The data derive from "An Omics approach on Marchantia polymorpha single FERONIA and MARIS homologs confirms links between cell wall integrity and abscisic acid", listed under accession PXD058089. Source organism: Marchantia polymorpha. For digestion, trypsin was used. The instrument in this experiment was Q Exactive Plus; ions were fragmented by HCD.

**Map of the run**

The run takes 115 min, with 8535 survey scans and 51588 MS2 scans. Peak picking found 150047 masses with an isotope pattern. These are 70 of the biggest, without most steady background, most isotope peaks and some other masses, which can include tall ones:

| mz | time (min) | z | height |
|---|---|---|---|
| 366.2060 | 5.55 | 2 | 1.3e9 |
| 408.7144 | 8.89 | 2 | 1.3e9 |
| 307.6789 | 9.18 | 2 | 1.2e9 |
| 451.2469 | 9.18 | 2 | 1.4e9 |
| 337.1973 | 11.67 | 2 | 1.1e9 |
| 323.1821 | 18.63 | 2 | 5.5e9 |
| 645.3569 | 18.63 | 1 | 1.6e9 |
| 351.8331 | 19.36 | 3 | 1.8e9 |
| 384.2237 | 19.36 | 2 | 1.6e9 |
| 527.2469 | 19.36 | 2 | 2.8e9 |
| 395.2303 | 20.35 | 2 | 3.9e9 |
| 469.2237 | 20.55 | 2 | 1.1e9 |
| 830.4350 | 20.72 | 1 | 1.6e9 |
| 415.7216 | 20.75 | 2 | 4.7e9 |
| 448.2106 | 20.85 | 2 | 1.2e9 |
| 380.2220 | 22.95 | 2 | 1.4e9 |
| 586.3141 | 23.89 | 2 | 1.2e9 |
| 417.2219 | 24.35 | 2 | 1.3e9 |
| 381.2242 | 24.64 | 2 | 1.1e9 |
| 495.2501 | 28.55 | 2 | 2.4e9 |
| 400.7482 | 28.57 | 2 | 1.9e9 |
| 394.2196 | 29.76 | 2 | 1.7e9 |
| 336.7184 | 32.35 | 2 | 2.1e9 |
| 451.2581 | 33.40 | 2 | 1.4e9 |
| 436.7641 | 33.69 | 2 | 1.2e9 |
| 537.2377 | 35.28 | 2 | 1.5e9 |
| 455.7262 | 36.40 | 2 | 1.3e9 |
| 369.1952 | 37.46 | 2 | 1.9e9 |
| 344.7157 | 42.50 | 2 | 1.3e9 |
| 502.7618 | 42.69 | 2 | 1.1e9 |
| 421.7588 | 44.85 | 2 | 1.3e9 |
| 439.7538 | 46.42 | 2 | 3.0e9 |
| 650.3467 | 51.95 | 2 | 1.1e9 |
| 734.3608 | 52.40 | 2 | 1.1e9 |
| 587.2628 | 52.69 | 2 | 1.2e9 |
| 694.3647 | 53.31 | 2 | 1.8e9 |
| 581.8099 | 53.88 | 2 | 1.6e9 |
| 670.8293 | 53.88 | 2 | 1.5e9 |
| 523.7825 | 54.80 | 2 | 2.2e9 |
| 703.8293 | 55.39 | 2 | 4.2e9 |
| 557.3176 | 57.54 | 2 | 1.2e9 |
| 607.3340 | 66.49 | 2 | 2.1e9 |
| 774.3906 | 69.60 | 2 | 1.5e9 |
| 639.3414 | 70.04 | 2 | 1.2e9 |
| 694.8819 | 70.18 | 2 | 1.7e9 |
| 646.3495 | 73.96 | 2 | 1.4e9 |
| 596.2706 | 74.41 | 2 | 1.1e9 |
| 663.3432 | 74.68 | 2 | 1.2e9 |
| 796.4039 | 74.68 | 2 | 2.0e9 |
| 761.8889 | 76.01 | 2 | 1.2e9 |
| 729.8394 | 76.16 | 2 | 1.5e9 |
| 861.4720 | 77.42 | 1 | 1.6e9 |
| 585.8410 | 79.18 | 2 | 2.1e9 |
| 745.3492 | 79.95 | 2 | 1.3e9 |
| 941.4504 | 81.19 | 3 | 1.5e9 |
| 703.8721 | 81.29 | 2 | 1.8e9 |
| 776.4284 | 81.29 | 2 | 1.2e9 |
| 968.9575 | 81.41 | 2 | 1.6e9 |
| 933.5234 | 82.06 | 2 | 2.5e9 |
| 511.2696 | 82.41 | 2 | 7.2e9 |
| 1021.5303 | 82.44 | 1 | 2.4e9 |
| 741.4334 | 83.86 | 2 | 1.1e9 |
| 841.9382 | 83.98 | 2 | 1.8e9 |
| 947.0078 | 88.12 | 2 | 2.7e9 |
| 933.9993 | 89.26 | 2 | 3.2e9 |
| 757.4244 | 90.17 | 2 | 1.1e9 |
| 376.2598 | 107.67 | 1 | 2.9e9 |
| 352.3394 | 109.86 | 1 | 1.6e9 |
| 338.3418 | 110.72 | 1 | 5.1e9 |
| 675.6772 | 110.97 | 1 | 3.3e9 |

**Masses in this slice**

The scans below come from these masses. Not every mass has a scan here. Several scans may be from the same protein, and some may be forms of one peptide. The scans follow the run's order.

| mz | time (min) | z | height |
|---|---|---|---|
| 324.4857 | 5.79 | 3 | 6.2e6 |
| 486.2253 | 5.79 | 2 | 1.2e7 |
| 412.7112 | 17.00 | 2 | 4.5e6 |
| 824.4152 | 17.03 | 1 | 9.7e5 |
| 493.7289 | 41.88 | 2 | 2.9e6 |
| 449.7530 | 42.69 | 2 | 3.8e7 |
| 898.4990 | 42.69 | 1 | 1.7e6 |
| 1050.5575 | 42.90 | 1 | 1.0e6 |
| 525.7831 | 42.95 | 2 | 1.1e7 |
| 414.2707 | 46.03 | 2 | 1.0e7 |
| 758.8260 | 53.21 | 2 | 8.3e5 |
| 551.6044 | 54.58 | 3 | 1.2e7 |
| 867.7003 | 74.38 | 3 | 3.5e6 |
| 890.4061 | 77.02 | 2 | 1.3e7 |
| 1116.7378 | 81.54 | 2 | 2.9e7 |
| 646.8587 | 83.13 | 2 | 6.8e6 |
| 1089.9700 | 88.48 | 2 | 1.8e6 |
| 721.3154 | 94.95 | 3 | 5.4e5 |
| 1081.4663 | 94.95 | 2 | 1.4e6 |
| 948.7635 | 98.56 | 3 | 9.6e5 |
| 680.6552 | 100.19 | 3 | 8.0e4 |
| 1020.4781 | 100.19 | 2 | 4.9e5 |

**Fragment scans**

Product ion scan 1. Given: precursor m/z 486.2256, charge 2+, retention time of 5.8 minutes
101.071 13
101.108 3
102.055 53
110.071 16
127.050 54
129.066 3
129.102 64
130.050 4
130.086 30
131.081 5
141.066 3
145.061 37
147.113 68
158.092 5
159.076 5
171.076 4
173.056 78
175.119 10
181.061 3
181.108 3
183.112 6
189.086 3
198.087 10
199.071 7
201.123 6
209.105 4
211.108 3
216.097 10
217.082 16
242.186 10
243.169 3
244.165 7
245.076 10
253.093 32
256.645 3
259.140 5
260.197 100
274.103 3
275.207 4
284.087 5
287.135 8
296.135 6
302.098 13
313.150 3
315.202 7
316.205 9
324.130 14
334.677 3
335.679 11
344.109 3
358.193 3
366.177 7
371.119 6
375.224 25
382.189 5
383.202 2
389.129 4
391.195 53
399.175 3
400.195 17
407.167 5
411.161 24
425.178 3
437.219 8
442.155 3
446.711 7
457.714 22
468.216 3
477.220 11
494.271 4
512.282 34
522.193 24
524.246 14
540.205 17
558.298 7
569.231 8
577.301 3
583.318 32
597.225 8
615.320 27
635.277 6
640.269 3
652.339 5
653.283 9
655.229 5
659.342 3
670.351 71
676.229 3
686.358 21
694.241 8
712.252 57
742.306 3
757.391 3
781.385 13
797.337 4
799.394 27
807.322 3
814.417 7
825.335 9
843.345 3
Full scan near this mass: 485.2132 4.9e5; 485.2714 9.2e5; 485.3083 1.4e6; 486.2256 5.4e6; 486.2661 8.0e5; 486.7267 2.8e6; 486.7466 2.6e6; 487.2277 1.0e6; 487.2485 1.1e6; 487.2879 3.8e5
Assignments: 147.113 y1 | 260.197 y2 | 375.224 y3 | 512.282 y4 | 256.645 y4 2+ | 583.318 y5 | 670.351 y6 | 335.679 y6 2+ | 799.394 y7 | 457.714 y8 2+ | 173.056 b2 | 302.098 b3 | 389.129 b4 | 597.225 b6 | 712.252 b7 | 825.335 b8 | 129.102 y1-H2O | 130.086 y1-NH3 | 242.186 y2-H2O | 243.169 y2-NH3 | 358.193 y3-NH3 | 494.271 y4-H2O | 652.339 y6-H2O | 781.385 y7-H2O | 391.195 y7-H2O 2+ | 284.087 b3-H2O | 371.119 b4-H2O | 442.155 b5-H2O | 694.241 b7-H2O | 807.322 b8-H2O | 145.061 a2 | 274.103 a3 | 569.231 a6 | 797.337 a8 | 477.220 parent-H2O 2+ | 181.108 int. AH-CO | 189.086 int. ES-CO | 199.071 int. ES-H2O | 209.105 int. AH | 217.082 int. ES | 245.076 int. DE | 253.093 int. HD | 296.135 int. SAH | 324.130 int. AHD | 366.177 int. HDL | 411.161 int. SAHD | 425.178 int. ESAH | 101.108 imm. K | 102.055 imm. E | 110.071 imm. H
First choice: GDESAHDLK
Chance of being right: 99%
From: SET domain-containing protein (AXG93_1487s1290, A0A176WPW3)
Probable second peptide in the scan: ASGAAGGTPQR (2+, m/z 486.75): 159.076 b2 | 175.119 y1 | 216.097 b3 | 287.135 b4 | 558.298 y5 | 615.320 y6 | 686.358 y7 | 757.391 y8 | 814.417 y9

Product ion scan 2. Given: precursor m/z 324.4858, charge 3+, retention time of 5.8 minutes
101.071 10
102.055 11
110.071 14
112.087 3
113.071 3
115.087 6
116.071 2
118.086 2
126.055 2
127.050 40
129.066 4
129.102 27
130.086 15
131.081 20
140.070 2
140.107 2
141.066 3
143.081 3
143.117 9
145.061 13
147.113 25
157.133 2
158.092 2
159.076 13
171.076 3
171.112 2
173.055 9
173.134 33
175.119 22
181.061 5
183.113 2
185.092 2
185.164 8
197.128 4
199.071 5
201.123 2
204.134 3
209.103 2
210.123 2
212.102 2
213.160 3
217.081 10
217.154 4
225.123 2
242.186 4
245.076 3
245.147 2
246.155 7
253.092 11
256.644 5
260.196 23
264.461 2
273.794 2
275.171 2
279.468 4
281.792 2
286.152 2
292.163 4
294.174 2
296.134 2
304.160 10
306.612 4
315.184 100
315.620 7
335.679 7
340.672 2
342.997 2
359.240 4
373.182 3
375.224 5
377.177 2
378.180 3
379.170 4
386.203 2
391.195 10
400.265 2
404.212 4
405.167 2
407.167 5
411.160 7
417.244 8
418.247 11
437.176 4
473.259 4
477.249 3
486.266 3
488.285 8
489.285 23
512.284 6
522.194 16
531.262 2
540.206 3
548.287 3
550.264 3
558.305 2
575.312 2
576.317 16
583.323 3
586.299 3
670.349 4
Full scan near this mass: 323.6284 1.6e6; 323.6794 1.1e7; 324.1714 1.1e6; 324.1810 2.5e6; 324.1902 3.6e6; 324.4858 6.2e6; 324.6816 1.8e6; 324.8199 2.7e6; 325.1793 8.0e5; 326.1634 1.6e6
The same neutral mass as scan 1, in a different charge state and at about the same time. Shared peaks include that scan's y1, y2, y3, y4, y4 2+, y5, y6 and y6 2+.
Assignments: 147.113 y1 | 260.196 y2 | 375.224 y3 | 512.284 y4 | 256.644 y4 2+ | 583.323 y5 | 292.163 y5 2+ | 670.349 y6 | 335.679 y6 2+ | 173.055 b2 | 129.102 y1-H2O | 130.086 y1-NH3 | 242.186 y2-H2O | 391.195 y7-H2O 2+ | 145.061 a2 | 102.055 imm. E | 110.071 imm. H
First choice: GDESAHDLK
Chance of being right: 99%
From: SET domain-containing protein (AXG93_1487s1290, A0A176WPW3)

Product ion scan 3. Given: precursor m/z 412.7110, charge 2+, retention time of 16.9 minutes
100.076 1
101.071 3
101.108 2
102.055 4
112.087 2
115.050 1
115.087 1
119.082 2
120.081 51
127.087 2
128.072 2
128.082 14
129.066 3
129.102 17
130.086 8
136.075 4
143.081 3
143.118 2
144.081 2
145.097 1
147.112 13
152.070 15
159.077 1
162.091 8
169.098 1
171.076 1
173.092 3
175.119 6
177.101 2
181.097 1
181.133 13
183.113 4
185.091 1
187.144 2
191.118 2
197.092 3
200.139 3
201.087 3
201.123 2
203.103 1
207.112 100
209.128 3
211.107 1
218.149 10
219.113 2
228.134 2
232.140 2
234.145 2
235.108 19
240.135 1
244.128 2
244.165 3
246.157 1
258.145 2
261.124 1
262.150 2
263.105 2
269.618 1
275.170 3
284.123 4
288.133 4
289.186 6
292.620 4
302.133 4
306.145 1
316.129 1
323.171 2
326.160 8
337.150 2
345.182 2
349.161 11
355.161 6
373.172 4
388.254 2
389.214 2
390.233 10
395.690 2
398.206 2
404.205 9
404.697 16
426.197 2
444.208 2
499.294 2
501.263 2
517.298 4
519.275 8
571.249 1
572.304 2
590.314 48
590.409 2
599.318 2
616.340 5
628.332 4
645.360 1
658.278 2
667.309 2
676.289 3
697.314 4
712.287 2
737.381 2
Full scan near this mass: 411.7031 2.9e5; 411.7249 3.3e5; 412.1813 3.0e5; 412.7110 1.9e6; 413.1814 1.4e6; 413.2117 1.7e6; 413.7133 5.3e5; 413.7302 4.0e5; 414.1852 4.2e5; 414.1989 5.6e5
Assignments: 147.112 y1 | 218.149 y2 | 289.186 y3 | 390.233 y4 | 519.275 y5 | 590.314 y6 | 737.381 y7 | 235.108 b2 | 306.145 b3 | 129.102 y1-H2O | 130.086 y1-NH3 | 200.139 y2-H2O | 201.123 y2-NH3 | 501.263 y5-H2O | 572.304 y6-H2O | 288.133 b3-H2O | 207.112 a2 | 115.087 int. AA-CO | 143.081 int. AA | 145.097 int. TA-CO | 173.092 int. TA | 191.118 int. FA-CO | 201.087 int. AE | 219.113 int. FA | 244.128 int. TAA | 284.123 int. AET-H2O | 302.133 int. AET | 373.172 int. AETA | 101.108 imm. K | 102.055 imm. E | 120.081 imm. F
First choice: SFAETAAK
Chance of being right: 99%
From: Spermatogenesis-associated protein 20-like TRX domain-containing protein (AXG93_369s1010, A0A176VST0)

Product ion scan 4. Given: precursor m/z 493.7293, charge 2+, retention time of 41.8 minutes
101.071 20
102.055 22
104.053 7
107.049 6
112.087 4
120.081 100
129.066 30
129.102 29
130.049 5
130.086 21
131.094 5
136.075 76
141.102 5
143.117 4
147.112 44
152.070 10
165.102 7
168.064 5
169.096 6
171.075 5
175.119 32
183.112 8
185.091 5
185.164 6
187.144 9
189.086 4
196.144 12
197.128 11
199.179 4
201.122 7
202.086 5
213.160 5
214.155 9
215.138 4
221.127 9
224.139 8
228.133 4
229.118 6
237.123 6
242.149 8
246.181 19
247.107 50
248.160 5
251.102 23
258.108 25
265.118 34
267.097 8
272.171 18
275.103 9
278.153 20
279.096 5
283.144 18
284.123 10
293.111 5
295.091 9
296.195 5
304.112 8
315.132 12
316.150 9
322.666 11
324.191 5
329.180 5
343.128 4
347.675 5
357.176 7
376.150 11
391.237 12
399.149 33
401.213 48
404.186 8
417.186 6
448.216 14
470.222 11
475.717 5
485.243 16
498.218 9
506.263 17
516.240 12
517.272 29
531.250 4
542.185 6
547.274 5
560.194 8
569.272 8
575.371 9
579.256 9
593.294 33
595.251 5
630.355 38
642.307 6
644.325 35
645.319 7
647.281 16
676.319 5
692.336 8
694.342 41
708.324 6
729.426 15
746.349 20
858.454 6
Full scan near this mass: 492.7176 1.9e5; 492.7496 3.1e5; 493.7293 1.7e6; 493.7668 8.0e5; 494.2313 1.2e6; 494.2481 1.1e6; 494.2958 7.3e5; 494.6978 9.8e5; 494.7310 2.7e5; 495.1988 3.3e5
Assignments: 147.112 y1 | 278.153 y2 | 391.237 y3 | 506.263 y4 | 593.294 y5 | 694.342 y6 | 347.675 y6 2+ | 293.111 b2 | 129.102 y1-H2O | 130.086 y1-NH3 | 275.103 b2-H2O | 376.150 b3-H2O | 102.055 a1 | 265.118 a2 | 304.112 int. TSD | 316.150 int. SDL | 104.053 imm. M | 136.075 imm. Y
First choice: EYTSDLMK
Chance of being right: 99%
From: Malic enzyme (Mp_3g23500, A0AAF6B403)
Probable second peptide in the scan: GAEVILNDR (2+, m/z 493.77): 129.066 b2 | 175.119 y1 | 258.108 b3 | 357.176 b4 | 404.186 y3 | 517.272 y4 | 630.355 y5 | 729.426 y6

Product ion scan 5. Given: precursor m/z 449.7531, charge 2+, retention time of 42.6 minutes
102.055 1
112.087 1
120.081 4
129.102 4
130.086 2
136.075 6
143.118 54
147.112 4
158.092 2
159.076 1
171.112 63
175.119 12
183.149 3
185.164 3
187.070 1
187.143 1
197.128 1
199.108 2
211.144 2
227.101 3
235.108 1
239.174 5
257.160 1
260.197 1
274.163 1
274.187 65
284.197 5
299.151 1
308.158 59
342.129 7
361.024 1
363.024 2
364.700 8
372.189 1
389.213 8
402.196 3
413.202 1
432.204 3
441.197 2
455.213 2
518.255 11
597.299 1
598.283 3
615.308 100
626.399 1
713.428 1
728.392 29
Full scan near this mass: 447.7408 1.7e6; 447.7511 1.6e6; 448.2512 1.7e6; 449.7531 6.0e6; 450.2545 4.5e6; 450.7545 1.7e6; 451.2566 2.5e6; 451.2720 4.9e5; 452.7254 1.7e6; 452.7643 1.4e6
Assignments: 175.119 y1 | 274.187 y2 | 389.213 y3 | 518.255 y4 | 615.308 y5 | 308.158 y5 2+ | 728.392 y6 | 364.700 y6 2+ | 171.112 b2 | 284.197 b3 | 158.092 y1-NH3 | 257.160 y2-NH3 | 372.189 y3-NH3 | 597.299 y5-H2O | 598.283 y5-NH3 | 299.151 y5-H2O 2+ | 143.118 a2 | 183.149 int. LP-CO | 199.108 int. PE-CO | 211.144 int. LP | 227.101 int. PE | 342.129 int. PED | 441.197 int. PEDV | 455.213 int. LPED | 102.055 imm. E | 112.087 imm. R-NH3
First choice: AVLPEDVR
Chance of being right: 99%
From: Uncharacterized protein (AXG93_2402s1210, A0A176VUU0)

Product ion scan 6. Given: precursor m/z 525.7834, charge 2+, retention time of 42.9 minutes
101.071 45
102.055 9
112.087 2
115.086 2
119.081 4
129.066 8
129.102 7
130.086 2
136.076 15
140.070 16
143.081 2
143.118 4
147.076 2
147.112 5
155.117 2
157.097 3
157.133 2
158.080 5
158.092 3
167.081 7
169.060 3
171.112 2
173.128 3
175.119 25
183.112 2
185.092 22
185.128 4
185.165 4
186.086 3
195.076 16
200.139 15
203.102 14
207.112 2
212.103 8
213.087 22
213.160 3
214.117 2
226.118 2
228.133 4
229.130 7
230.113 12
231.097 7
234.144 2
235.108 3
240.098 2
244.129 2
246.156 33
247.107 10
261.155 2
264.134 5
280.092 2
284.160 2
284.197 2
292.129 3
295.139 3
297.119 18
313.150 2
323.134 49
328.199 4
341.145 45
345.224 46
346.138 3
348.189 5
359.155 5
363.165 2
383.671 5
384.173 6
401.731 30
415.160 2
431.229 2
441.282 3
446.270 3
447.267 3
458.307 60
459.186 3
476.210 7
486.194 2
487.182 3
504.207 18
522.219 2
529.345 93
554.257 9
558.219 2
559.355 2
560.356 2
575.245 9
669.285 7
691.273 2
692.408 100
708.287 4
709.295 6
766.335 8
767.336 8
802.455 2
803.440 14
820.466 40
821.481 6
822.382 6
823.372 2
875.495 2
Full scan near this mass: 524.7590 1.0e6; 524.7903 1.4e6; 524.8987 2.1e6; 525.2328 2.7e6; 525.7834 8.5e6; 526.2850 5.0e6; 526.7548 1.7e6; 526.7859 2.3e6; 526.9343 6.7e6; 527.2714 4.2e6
Assignments: 175.119 y1 | 246.156 y2 | 345.224 y3 | 458.307 y4 | 529.345 y5 | 692.408 y6 | 820.466 y7 | 231.097 b2 | 359.155 b3 | 522.219 b4 | 158.092 y1-NH3 | 229.130 y2-NH3 | 328.199 y3-NH3 | 441.282 y4-NH3 | 803.440 y7-NH3 | 213.087 b2-H2O | 341.145 b3-H2O | 504.207 b4-H2O | 575.245 b5-H2O | 102.055 a1 | 203.102 a2 | 143.118 int. VA-CO | 157.133 int. AL-CO | 171.112 int. VA | 185.128 int. AL | 185.165 int. LV-CO | 207.112 int. YA-CO | 212.103 int. TQ-H2O | 213.160 int. LV | 230.113 int. TQ | 235.108 int. YA | 264.134 int. QY-CO | 284.197 int. ALV | 292.129 int. QY | 348.189 int. YAL | 363.165 int. QYA | 101.071 imm. Q | 112.087 imm. R-NH3 | 136.076 imm. Y
First choice: ETQYALVAR
Chance of being right: 99%
From: Spermatogenesis-associated protein 20-like TRX domain-containing protein (AXG93_369s1010, A0A176VST0)
Probable second peptide in the scan: DKYDGEVPDSYER (3+, m/z 524.90): 244.129 b2 | 554.257 y4 | 669.285 y5 | 708.287 b6 | 766.335 y6

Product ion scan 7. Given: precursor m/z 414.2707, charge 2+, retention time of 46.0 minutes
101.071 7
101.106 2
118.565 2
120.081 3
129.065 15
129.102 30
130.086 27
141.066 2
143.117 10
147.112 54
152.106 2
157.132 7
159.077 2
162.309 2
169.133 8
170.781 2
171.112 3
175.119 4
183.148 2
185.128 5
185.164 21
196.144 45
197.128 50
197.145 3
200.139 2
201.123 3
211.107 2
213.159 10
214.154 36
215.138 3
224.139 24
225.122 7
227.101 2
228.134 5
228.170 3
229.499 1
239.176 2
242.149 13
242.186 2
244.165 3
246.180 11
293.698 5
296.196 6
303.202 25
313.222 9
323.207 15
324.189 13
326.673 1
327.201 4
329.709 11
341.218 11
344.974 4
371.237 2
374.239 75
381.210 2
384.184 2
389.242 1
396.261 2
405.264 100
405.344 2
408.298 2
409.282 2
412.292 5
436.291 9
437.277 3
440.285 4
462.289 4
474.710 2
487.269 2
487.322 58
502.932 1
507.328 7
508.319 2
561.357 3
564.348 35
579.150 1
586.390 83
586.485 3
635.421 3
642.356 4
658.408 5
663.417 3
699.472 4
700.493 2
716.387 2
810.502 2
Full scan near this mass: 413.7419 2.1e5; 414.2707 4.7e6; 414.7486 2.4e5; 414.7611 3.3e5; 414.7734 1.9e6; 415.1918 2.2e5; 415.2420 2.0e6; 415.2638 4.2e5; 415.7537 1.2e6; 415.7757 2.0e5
Assignments: 147.112 y1 | 246.180 y2 | 303.202 y3 | 374.239 y4 | 487.322 y5 | 244.165 y5 2+ | 586.390 y6 | 293.698 y6 2+ | 699.472 y7 | 242.149 b2 | 341.218 b3 | 129.102 y1-H2O | 130.086 y1-NH3 | 228.170 y2-H2O | 224.139 b2-H2O | 225.122 b2-NH3 | 323.207 b3-H2O | 324.189 b3-NH3 | 436.291 b4-H2O | 437.277 b4-NH3 | 507.328 b5-H2O | 564.348 b6-H2O | 663.417 b7-H2O | 101.071 a1 | 214.154 a2 | 313.222 a3 | 405.264 parent-H2O 2+ | 129.065 int. AG | 157.132 int. IA-CO | 185.128 int. IA | 185.164 int. IV-CO | 213.159 int. IV | 228.134 int. AGV | 101.106 imm. K
First choice: QIVIAGVK
Chance of being right: 99%
From: Spermatogenesis-associated protein 20-like TRX domain-containing protein (AXG93_369s1010, A0A176VST0)

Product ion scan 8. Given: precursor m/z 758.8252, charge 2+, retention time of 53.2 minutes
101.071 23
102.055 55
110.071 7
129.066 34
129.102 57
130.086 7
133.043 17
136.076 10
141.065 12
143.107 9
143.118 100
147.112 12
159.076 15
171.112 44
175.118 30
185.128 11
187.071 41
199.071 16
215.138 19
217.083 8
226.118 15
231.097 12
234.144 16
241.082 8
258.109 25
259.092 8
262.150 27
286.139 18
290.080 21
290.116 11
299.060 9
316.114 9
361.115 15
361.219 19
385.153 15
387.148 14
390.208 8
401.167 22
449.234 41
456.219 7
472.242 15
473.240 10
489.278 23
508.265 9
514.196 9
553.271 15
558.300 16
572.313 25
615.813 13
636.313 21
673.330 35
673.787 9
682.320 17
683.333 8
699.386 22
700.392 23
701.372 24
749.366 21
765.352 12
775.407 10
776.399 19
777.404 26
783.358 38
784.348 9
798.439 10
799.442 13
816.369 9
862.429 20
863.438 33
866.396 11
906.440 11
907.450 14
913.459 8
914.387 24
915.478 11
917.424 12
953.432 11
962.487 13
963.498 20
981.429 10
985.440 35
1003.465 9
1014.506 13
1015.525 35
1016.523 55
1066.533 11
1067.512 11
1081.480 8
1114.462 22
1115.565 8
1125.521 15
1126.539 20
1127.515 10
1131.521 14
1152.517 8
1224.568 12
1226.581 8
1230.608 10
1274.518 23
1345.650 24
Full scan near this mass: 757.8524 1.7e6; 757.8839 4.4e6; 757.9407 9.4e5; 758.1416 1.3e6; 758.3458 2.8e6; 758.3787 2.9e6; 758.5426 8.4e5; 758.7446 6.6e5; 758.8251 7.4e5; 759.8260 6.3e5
Assignments: 175.118 y1 | 390.208 y3 | 553.271 y4 | 682.320 y5 | 783.358 y6 | 914.387 y7 | 985.440 y8 | 1114.462 y9 | 1274.518 y10 | 765.352 y6-H2O | 385.153 b3-H2O | 514.196 b4-H2O | 102.055 a1 | 215.138 a2 | 101.071 imm. Q | 133.043 imm. C(cam) | 136.076 imm. Y
First choice: EIC[+57.0215]EAMTEYSQR
Chance of being right: 99%
From: Malic enzyme (Mp_3g23500, A0AAF6B403)

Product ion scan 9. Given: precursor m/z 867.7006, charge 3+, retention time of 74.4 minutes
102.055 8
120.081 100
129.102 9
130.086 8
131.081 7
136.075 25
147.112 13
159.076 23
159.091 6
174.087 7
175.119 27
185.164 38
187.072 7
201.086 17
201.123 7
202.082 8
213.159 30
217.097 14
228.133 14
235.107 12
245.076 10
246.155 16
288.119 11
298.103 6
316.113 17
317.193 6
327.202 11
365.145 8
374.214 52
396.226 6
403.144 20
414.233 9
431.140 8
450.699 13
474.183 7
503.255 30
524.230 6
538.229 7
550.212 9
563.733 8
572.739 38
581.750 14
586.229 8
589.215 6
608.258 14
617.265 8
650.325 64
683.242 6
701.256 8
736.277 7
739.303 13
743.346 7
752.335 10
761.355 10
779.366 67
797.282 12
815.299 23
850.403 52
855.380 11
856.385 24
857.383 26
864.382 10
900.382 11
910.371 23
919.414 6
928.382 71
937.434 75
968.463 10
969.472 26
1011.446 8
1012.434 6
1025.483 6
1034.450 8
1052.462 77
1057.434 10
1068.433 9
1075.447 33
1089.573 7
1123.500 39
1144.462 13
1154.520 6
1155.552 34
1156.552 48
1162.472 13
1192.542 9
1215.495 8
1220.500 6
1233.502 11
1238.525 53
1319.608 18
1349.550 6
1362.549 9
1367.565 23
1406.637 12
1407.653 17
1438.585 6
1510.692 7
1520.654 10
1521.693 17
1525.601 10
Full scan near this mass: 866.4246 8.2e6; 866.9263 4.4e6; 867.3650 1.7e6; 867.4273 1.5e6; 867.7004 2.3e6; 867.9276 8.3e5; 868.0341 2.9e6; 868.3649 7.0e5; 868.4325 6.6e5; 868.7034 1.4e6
Assignments: 175.119 y1 | 246.155 y2 | 317.193 y3 | 374.214 y4 | 503.255 y5 | 650.325 y6 | 779.366 y7 | 850.403 y8 | 937.434 y9 | 1052.462 y10 | 1123.500 y11 | 1238.525 y12 | 1367.565 y13 | 586.229 b5 | 701.256 b6 | 815.299 b8 | 928.382 b9 | 1075.447 b10 | 538.229 b10 2+ | 1162.472 b11 | 581.750 b11 2+ | 617.265 b12 2+ | 1362.549 b13 | 739.303 b14 2+ | 761.355 y7-H2O | 919.414 y9-H2O | 1034.450 y10-H2O | 1349.550 y13-H2O | 683.242 b6-H2O | 797.282 b8-H2O | 864.382 b9-CH4SO | 910.371 b9-H2O | 1011.446 b10-CH4SO | 1057.434 b10-H2O | 1144.462 b11-H2O | 572.739 b11-H2O 2+ | 1215.495 b12-H2O | 608.258 b12-H2O 2+ | 102.055 a1 | 900.382 a9 | 131.081 int. SA-CO | 159.076 int. SA | 187.072 int. AD | 201.086 int. AE | 217.097 int. FS-H2O | 228.133 int. GGI | 235.107 int. FS | 245.076 int. ED | 288.119 int. SAE | 298.103 int. AED-H2O | 316.113 int. AED | 403.144 int. SAED | 431.140 int. EDAD | 120.081 imm. F
First choice: EM[+15.9949]THADGGIFSAEDADSAEFEGAAR at M+1
Chance of being right: 90%
Other candidates: EMTH[+15.9949]ADGGIFSAEDADSAEFEGAAR at M+1, 10%
From: Spermatogenesis-associated protein 20-like TRX domain-containing protein (AXG93_369s1010, A0A176VST0)

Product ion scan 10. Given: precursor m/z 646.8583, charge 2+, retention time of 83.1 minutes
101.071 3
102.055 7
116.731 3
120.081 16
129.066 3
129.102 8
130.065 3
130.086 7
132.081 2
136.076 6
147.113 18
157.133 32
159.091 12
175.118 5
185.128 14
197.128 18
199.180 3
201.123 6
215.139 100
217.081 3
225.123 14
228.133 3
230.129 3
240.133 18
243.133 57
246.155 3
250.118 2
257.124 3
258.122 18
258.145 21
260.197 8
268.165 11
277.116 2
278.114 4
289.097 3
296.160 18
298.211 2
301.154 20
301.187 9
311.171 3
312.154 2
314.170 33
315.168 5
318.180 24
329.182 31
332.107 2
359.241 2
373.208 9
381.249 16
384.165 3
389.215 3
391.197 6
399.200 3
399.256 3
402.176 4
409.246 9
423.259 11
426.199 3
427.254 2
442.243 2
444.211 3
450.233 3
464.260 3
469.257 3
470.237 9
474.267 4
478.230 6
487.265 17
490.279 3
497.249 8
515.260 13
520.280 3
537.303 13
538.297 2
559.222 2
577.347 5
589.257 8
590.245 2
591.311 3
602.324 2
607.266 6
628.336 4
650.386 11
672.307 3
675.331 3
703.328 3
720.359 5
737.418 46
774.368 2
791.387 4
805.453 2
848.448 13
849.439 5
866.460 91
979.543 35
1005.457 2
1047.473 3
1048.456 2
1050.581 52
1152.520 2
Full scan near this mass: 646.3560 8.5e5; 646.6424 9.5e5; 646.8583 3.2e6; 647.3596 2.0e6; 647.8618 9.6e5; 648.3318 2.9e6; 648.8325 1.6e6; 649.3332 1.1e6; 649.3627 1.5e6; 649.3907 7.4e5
Assignments: 147.113 y1 | 260.197 y2 | 423.259 y3 | 537.303 y4 | 650.386 y5 | 737.418 y6 | 866.460 y7 | 979.543 y8 | 490.279 y8 2+ | 1050.581 y9 | 243.133 b2 | 314.170 b3 | 427.254 b4 | 129.102 y1-H2O | 130.086 y1-NH3 | 520.280 y4-NH3 | 848.448 y7-H2O | 849.439 y7-NH3 | 225.123 b2-H2O | 296.160 b3-H2O | 409.246 b4-H2O | 102.055 a1 | 215.139 a2 | 399.256 a4 | 157.133 int. LA-CO | 185.128 int. LA | 201.123 int. SL | 217.081 int. ES | 228.133 int. LN | 250.118 int. NY-CO | 278.114 int. NY | 298.211 int. LAI | 391.197 int. LNY | 444.211 int. ESLN | 478.230 int. SLNY | 136.076 imm. Y
First choice: ELAIESLNYLK
Chance of being right: 99%
From: SET domain-containing protein (AXG93_1487s1290, A0A176WPW3)

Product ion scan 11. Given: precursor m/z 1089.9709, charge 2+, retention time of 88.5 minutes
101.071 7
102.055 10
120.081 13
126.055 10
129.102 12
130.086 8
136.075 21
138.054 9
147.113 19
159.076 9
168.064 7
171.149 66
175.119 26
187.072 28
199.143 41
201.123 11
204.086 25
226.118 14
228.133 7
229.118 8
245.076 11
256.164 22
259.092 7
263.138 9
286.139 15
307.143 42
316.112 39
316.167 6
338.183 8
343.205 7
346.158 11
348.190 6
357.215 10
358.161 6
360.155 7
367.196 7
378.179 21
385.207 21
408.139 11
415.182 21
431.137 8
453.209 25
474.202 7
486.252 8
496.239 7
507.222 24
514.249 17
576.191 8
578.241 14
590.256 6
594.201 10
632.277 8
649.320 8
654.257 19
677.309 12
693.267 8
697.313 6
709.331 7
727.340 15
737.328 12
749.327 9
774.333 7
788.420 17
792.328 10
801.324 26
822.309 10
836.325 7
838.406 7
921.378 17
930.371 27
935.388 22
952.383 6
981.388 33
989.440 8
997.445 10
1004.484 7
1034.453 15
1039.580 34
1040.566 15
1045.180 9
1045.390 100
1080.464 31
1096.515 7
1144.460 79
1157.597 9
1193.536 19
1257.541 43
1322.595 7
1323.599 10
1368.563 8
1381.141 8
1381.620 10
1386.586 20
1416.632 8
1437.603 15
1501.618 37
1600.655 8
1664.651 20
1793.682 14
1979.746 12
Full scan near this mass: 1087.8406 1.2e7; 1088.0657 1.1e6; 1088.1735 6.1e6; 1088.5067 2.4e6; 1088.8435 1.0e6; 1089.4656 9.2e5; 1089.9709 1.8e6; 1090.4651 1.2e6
Assignments: 147.113 y1 | 307.143 y2 | 378.179 y3 | 507.222 y4 | 654.257 y5 | 801.324 y6 | 930.371 y7 | 1045.390 y8 | 1144.460 y9 | 1257.541 y10 | 1386.586 y11 | 1501.618 y12 | 199.143 b2 | 256.164 b3 | 385.207 b4 | 514.249 b5 | 677.309 b6 | 792.328 b7 | 921.378 b8 | 1034.453 b9 | 129.102 y1-H2O | 130.086 y1-NH3 | 590.256 y5-CH4SO | 737.328 y6-CH4SO | 1322.595 y11-CH4SO | 1368.563 y11-H2O | 981.388 y16-H2O 2+ | 367.196 b4-H2O | 496.239 b5-H2O | 774.333 b7-H2O | 171.149 a2 | 357.215 a4 | 486.252 a5 | 649.320 a6 | 1080.464 parent-H2O 2+ | 159.076 int. GE-CO | 187.072 int. GE | 245.076 int. DE | 259.092 int. EE | 286.139 int. VGE | 316.112 int. GEE | 358.161 int. DEL | 408.139 int. EYD | 415.182 int. VGEE | 102.055 imm. E | 120.081 imm. F | 136.075 imm. Y | 1323.599 y11-CH4SO isotope
First choice: VVGEEYDELVDEFM[+15.9949]EAC[+57.0215]K at M+1
Chance of being right: 99%
From: Malic enzyme (Mp_3g23500, A0AAF6B403)

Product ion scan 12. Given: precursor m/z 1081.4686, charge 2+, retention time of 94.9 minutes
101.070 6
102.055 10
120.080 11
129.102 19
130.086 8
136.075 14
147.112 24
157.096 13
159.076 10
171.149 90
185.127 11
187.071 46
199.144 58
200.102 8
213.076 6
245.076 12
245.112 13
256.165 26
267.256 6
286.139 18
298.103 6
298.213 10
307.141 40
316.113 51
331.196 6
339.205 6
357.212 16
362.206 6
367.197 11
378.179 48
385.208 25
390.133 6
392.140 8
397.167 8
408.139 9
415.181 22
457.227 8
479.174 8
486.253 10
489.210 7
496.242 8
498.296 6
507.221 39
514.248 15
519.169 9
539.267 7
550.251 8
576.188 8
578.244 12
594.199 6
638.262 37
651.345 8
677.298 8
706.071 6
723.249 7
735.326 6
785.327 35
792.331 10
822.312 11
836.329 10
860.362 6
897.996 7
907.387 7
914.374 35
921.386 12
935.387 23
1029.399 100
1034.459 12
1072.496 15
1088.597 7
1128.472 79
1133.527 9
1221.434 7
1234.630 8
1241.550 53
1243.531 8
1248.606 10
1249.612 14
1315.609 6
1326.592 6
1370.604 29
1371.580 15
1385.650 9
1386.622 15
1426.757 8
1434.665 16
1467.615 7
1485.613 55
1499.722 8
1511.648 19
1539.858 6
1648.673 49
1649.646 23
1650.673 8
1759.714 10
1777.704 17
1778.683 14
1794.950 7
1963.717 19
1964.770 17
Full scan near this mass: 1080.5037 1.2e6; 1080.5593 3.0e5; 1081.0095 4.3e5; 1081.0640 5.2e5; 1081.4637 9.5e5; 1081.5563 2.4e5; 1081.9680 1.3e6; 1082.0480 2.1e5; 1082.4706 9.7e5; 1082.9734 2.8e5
Assignments: 147.112 y1 | 307.141 y2 | 378.179 y3 | 507.221 y4 | 638.262 y5 | 785.327 y6 | 914.374 y7 | 1029.399 y8 | 1128.472 y9 | 1241.550 y10 | 1370.604 y11 | 1485.613 y12 | 1648.673 y13 | 1777.704 y14 | 199.144 b2 | 256.165 b3 | 385.208 b4 | 514.248 b5 | 792.331 b7 | 921.386 b8 | 1034.459 b9 | 1133.527 b10 | 129.102 y1-H2O | 130.086 y1-NH3 | 489.210 y4-H2O | 677.298 y11-NH3 2+ | 1467.615 y12-H2O | 1759.714 y14-H2O | 367.197 b4-H2O | 496.242 b5-H2O | 171.149 a2 | 357.212 a4 | 486.253 a5 | 157.096 int. VG | 159.076 int. GE-CO | 187.071 int. GE | 245.076 int. DE | 286.139 int. VGE | 298.103 int. GEE-H2O | 316.113 int. GEE | 392.140 int. DEF | 408.139 int. EYD | 415.181 int. VGEE | 457.227 int. DELV | 479.174 int. GEEY | 102.055 imm. E | 120.080 imm. F | 136.075 imm. Y
First choice: VVGEEYDELVDEFMEAC[+57.0215]K
Chance of being right: 99%
From: Malic enzyme (Mp_3g23500, A0AAF6B403)

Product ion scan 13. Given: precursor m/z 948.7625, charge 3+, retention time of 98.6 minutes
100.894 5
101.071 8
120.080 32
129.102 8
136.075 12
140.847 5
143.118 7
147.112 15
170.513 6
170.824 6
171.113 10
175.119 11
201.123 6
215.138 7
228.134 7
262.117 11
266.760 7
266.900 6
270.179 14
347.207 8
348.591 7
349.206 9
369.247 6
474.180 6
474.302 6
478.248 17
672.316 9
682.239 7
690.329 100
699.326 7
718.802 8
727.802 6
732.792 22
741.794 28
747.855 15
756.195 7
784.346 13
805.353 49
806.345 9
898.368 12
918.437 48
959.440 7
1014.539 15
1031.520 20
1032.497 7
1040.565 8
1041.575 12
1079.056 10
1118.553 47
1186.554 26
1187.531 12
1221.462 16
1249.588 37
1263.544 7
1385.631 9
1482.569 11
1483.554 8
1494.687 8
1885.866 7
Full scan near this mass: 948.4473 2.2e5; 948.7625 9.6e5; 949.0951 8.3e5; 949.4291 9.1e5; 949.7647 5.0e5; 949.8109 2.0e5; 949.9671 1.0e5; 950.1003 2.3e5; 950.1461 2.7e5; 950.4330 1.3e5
Assignments: 147.112 y1 | 349.206 y3 | 478.248 y4 | 690.329 y6 | 805.353 y7 | 918.437 y8 | 1031.520 y9 | 1118.553 y10 | 1249.588 y11 | 741.794 b16 2+ | 129.102 y1-H2O | 672.316 y6-H2O | 732.792 b16-H2O 2+ | 898.368 b19-H2O 2+ | 143.118 int. GI-CO | 171.113 int. GI | 201.123 int. SL | 228.134 int. GGI | 262.117 int. FGG | 120.080 imm. F
First choice: N[+0.9840]GDSSAGSKDDSVFGGIMSLLDPDETTK
Chance of being right: 90%
From: Uncharacterized protein (AXG93_2402s1210, A0A176VUU0)

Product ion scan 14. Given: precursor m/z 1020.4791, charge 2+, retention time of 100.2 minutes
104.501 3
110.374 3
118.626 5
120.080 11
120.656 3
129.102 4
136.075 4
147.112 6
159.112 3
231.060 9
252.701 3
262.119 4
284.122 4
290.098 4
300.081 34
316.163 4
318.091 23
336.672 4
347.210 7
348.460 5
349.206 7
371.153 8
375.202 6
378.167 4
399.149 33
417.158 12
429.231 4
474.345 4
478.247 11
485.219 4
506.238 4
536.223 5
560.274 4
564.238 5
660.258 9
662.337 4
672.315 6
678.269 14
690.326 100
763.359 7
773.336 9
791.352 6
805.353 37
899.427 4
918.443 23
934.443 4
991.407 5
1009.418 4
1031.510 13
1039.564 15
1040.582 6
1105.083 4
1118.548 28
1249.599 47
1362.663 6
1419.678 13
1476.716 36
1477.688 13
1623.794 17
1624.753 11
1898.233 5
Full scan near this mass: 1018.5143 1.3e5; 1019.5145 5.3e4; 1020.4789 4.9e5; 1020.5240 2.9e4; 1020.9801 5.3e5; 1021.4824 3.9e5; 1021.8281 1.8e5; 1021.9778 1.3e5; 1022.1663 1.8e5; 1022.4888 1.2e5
Compared with scan 13, the neutral mass is about 804.32 Da lighter. Recurring here: scan 13's y3, y4, y6, y7, y8, y9, y10 and y11.
Assignments: 147.112 y1 | 349.206 y3 | 478.247 y4 | 690.326 y6 | 805.353 y7 | 918.443 y8 | 1031.510 y9 | 1118.548 y10 | 1249.599 y11 | 1362.663 y12 | 1476.716 y14 | 1623.794 y15 | 231.060 b2 | 318.091 b3 | 417.158 b4 | 678.269 b7 | 791.352 b8 | 1009.418 b10 | 129.102 y1-H2O | 672.315 y6-H2O | 300.081 b3-H2O | 399.149 b4-H2O | 660.258 b7-H2O | 773.336 b8-H2O | 991.407 b10-H2O | 290.098 a3 | 763.359 a8 | 262.119 int. FGG | 375.202 int. FGGI | 429.231 int. SLLD | 120.080 imm. F
First choice: DDSVFGGIMSLLDPDETTK
Chance of being right: 99%
From: Uncharacterized protein (AXG93_2402s1210, A0A176VUU0)

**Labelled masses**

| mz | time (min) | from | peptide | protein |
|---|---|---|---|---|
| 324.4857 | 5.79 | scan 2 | GDESAHDLK | SET domain-containing protein (A0A176WPW3) |
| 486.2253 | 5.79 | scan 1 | GDESAHDLK | SET domain-containing protein (A0A176WPW3) |
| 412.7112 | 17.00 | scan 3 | SFAETAAK | Spermatogenesis-associated protein 20-like TRX domain-containing protein (A0A176VST0) |
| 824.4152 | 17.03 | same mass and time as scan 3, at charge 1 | SFAETAAK | Spermatogenesis-associated protein 20-like TRX domain-containing protein (A0A176VST0) |
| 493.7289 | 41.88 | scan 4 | EYTSDLMK | Malic enzyme (A0AAF6B403) |
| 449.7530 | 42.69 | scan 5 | AVLPEDVR | Uncharacterized protein (A0A176VUU0) |
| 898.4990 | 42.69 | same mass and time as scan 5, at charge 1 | AVLPEDVR | Uncharacterized protein (A0A176VUU0) |
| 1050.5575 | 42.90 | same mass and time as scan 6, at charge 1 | ETQYALVAR | Spermatogenesis-associated protein 20-like TRX domain-containing protein (A0A176VST0) |
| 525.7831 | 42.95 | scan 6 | ETQYALVAR | Spermatogenesis-associated protein 20-like TRX domain-containing protein (A0A176VST0) |
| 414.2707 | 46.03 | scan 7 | QIVIAGVK | Spermatogenesis-associated protein 20-like TRX domain-containing protein (A0A176VST0) |
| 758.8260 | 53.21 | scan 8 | EIC[+57.0215]EAMTEYSQR | Malic enzyme (A0AAF6B403) |
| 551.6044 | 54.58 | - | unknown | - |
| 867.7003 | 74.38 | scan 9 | EM[+15.9949]THADGGIFSAEDADSAEFEGAAR at M+1 (site uncertain) | Spermatogenesis-associated protein 20-like TRX domain-containing protein (A0A176VST0) |
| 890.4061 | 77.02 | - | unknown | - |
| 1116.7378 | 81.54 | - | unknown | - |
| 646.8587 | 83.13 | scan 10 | ELAIESLNYLK | SET domain-containing protein (A0A176WPW3) |
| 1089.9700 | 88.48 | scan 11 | VVGEEYDELVDEFM[+15.9949]EAC[+57.0215]K at M+1 | Malic enzyme (A0AAF6B403) |
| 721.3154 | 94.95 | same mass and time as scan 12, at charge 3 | VVGEEYDELVDEFMEAC[+57.0215]K | Malic enzyme (A0AAF6B403) |
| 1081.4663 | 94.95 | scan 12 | VVGEEYDELVDEFMEAC[+57.0215]K | Malic enzyme (A0AAF6B403) |
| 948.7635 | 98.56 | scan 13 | N[+0.9840]GDSSAGSKDDSVFGGIMSLLDPDETTK | Uncharacterized protein (A0A176VUU0) |
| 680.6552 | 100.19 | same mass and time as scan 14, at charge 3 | DDSVFGGIMSLLDPDETTK | Uncharacterized protein (A0A176VUU0) |
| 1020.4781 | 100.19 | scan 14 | DDSVFGGIMSLLDPDETTK | Uncharacterized protein (A0A176VUU0) |

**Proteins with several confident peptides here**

- Scans 1, 2 and 10: 2 peptides of SET domain-containing protein (AXG93_1487s1290, A0A176WPW3). These scans cover residues 98-106 and 310-320 of its 492 residues.
- Scans 3, 6, 7 and 9: 4 peptides of Spermatogenesis-associated protein 20-like TRX domain-containing protein (AXG93_369s1010, A0A176VST0). These scans cover residues 463-471, 480-504, 565-572 and 817-824 of its 922 residues.
- Scans 4, 8, 11 and 12: 3 peptides of Malic enzyme (Mp_3g23500, A0AAF6B403). These scans cover residues 121-128, 273-290 and 448-459 of its 611 residues.
- Scans 5, 13 and 14: 3 peptides of Uncharacterized protein (AXG93_2402s1210, A0A176VUU0). These scans cover residues 160-187 and 272-279 of its 293 residues.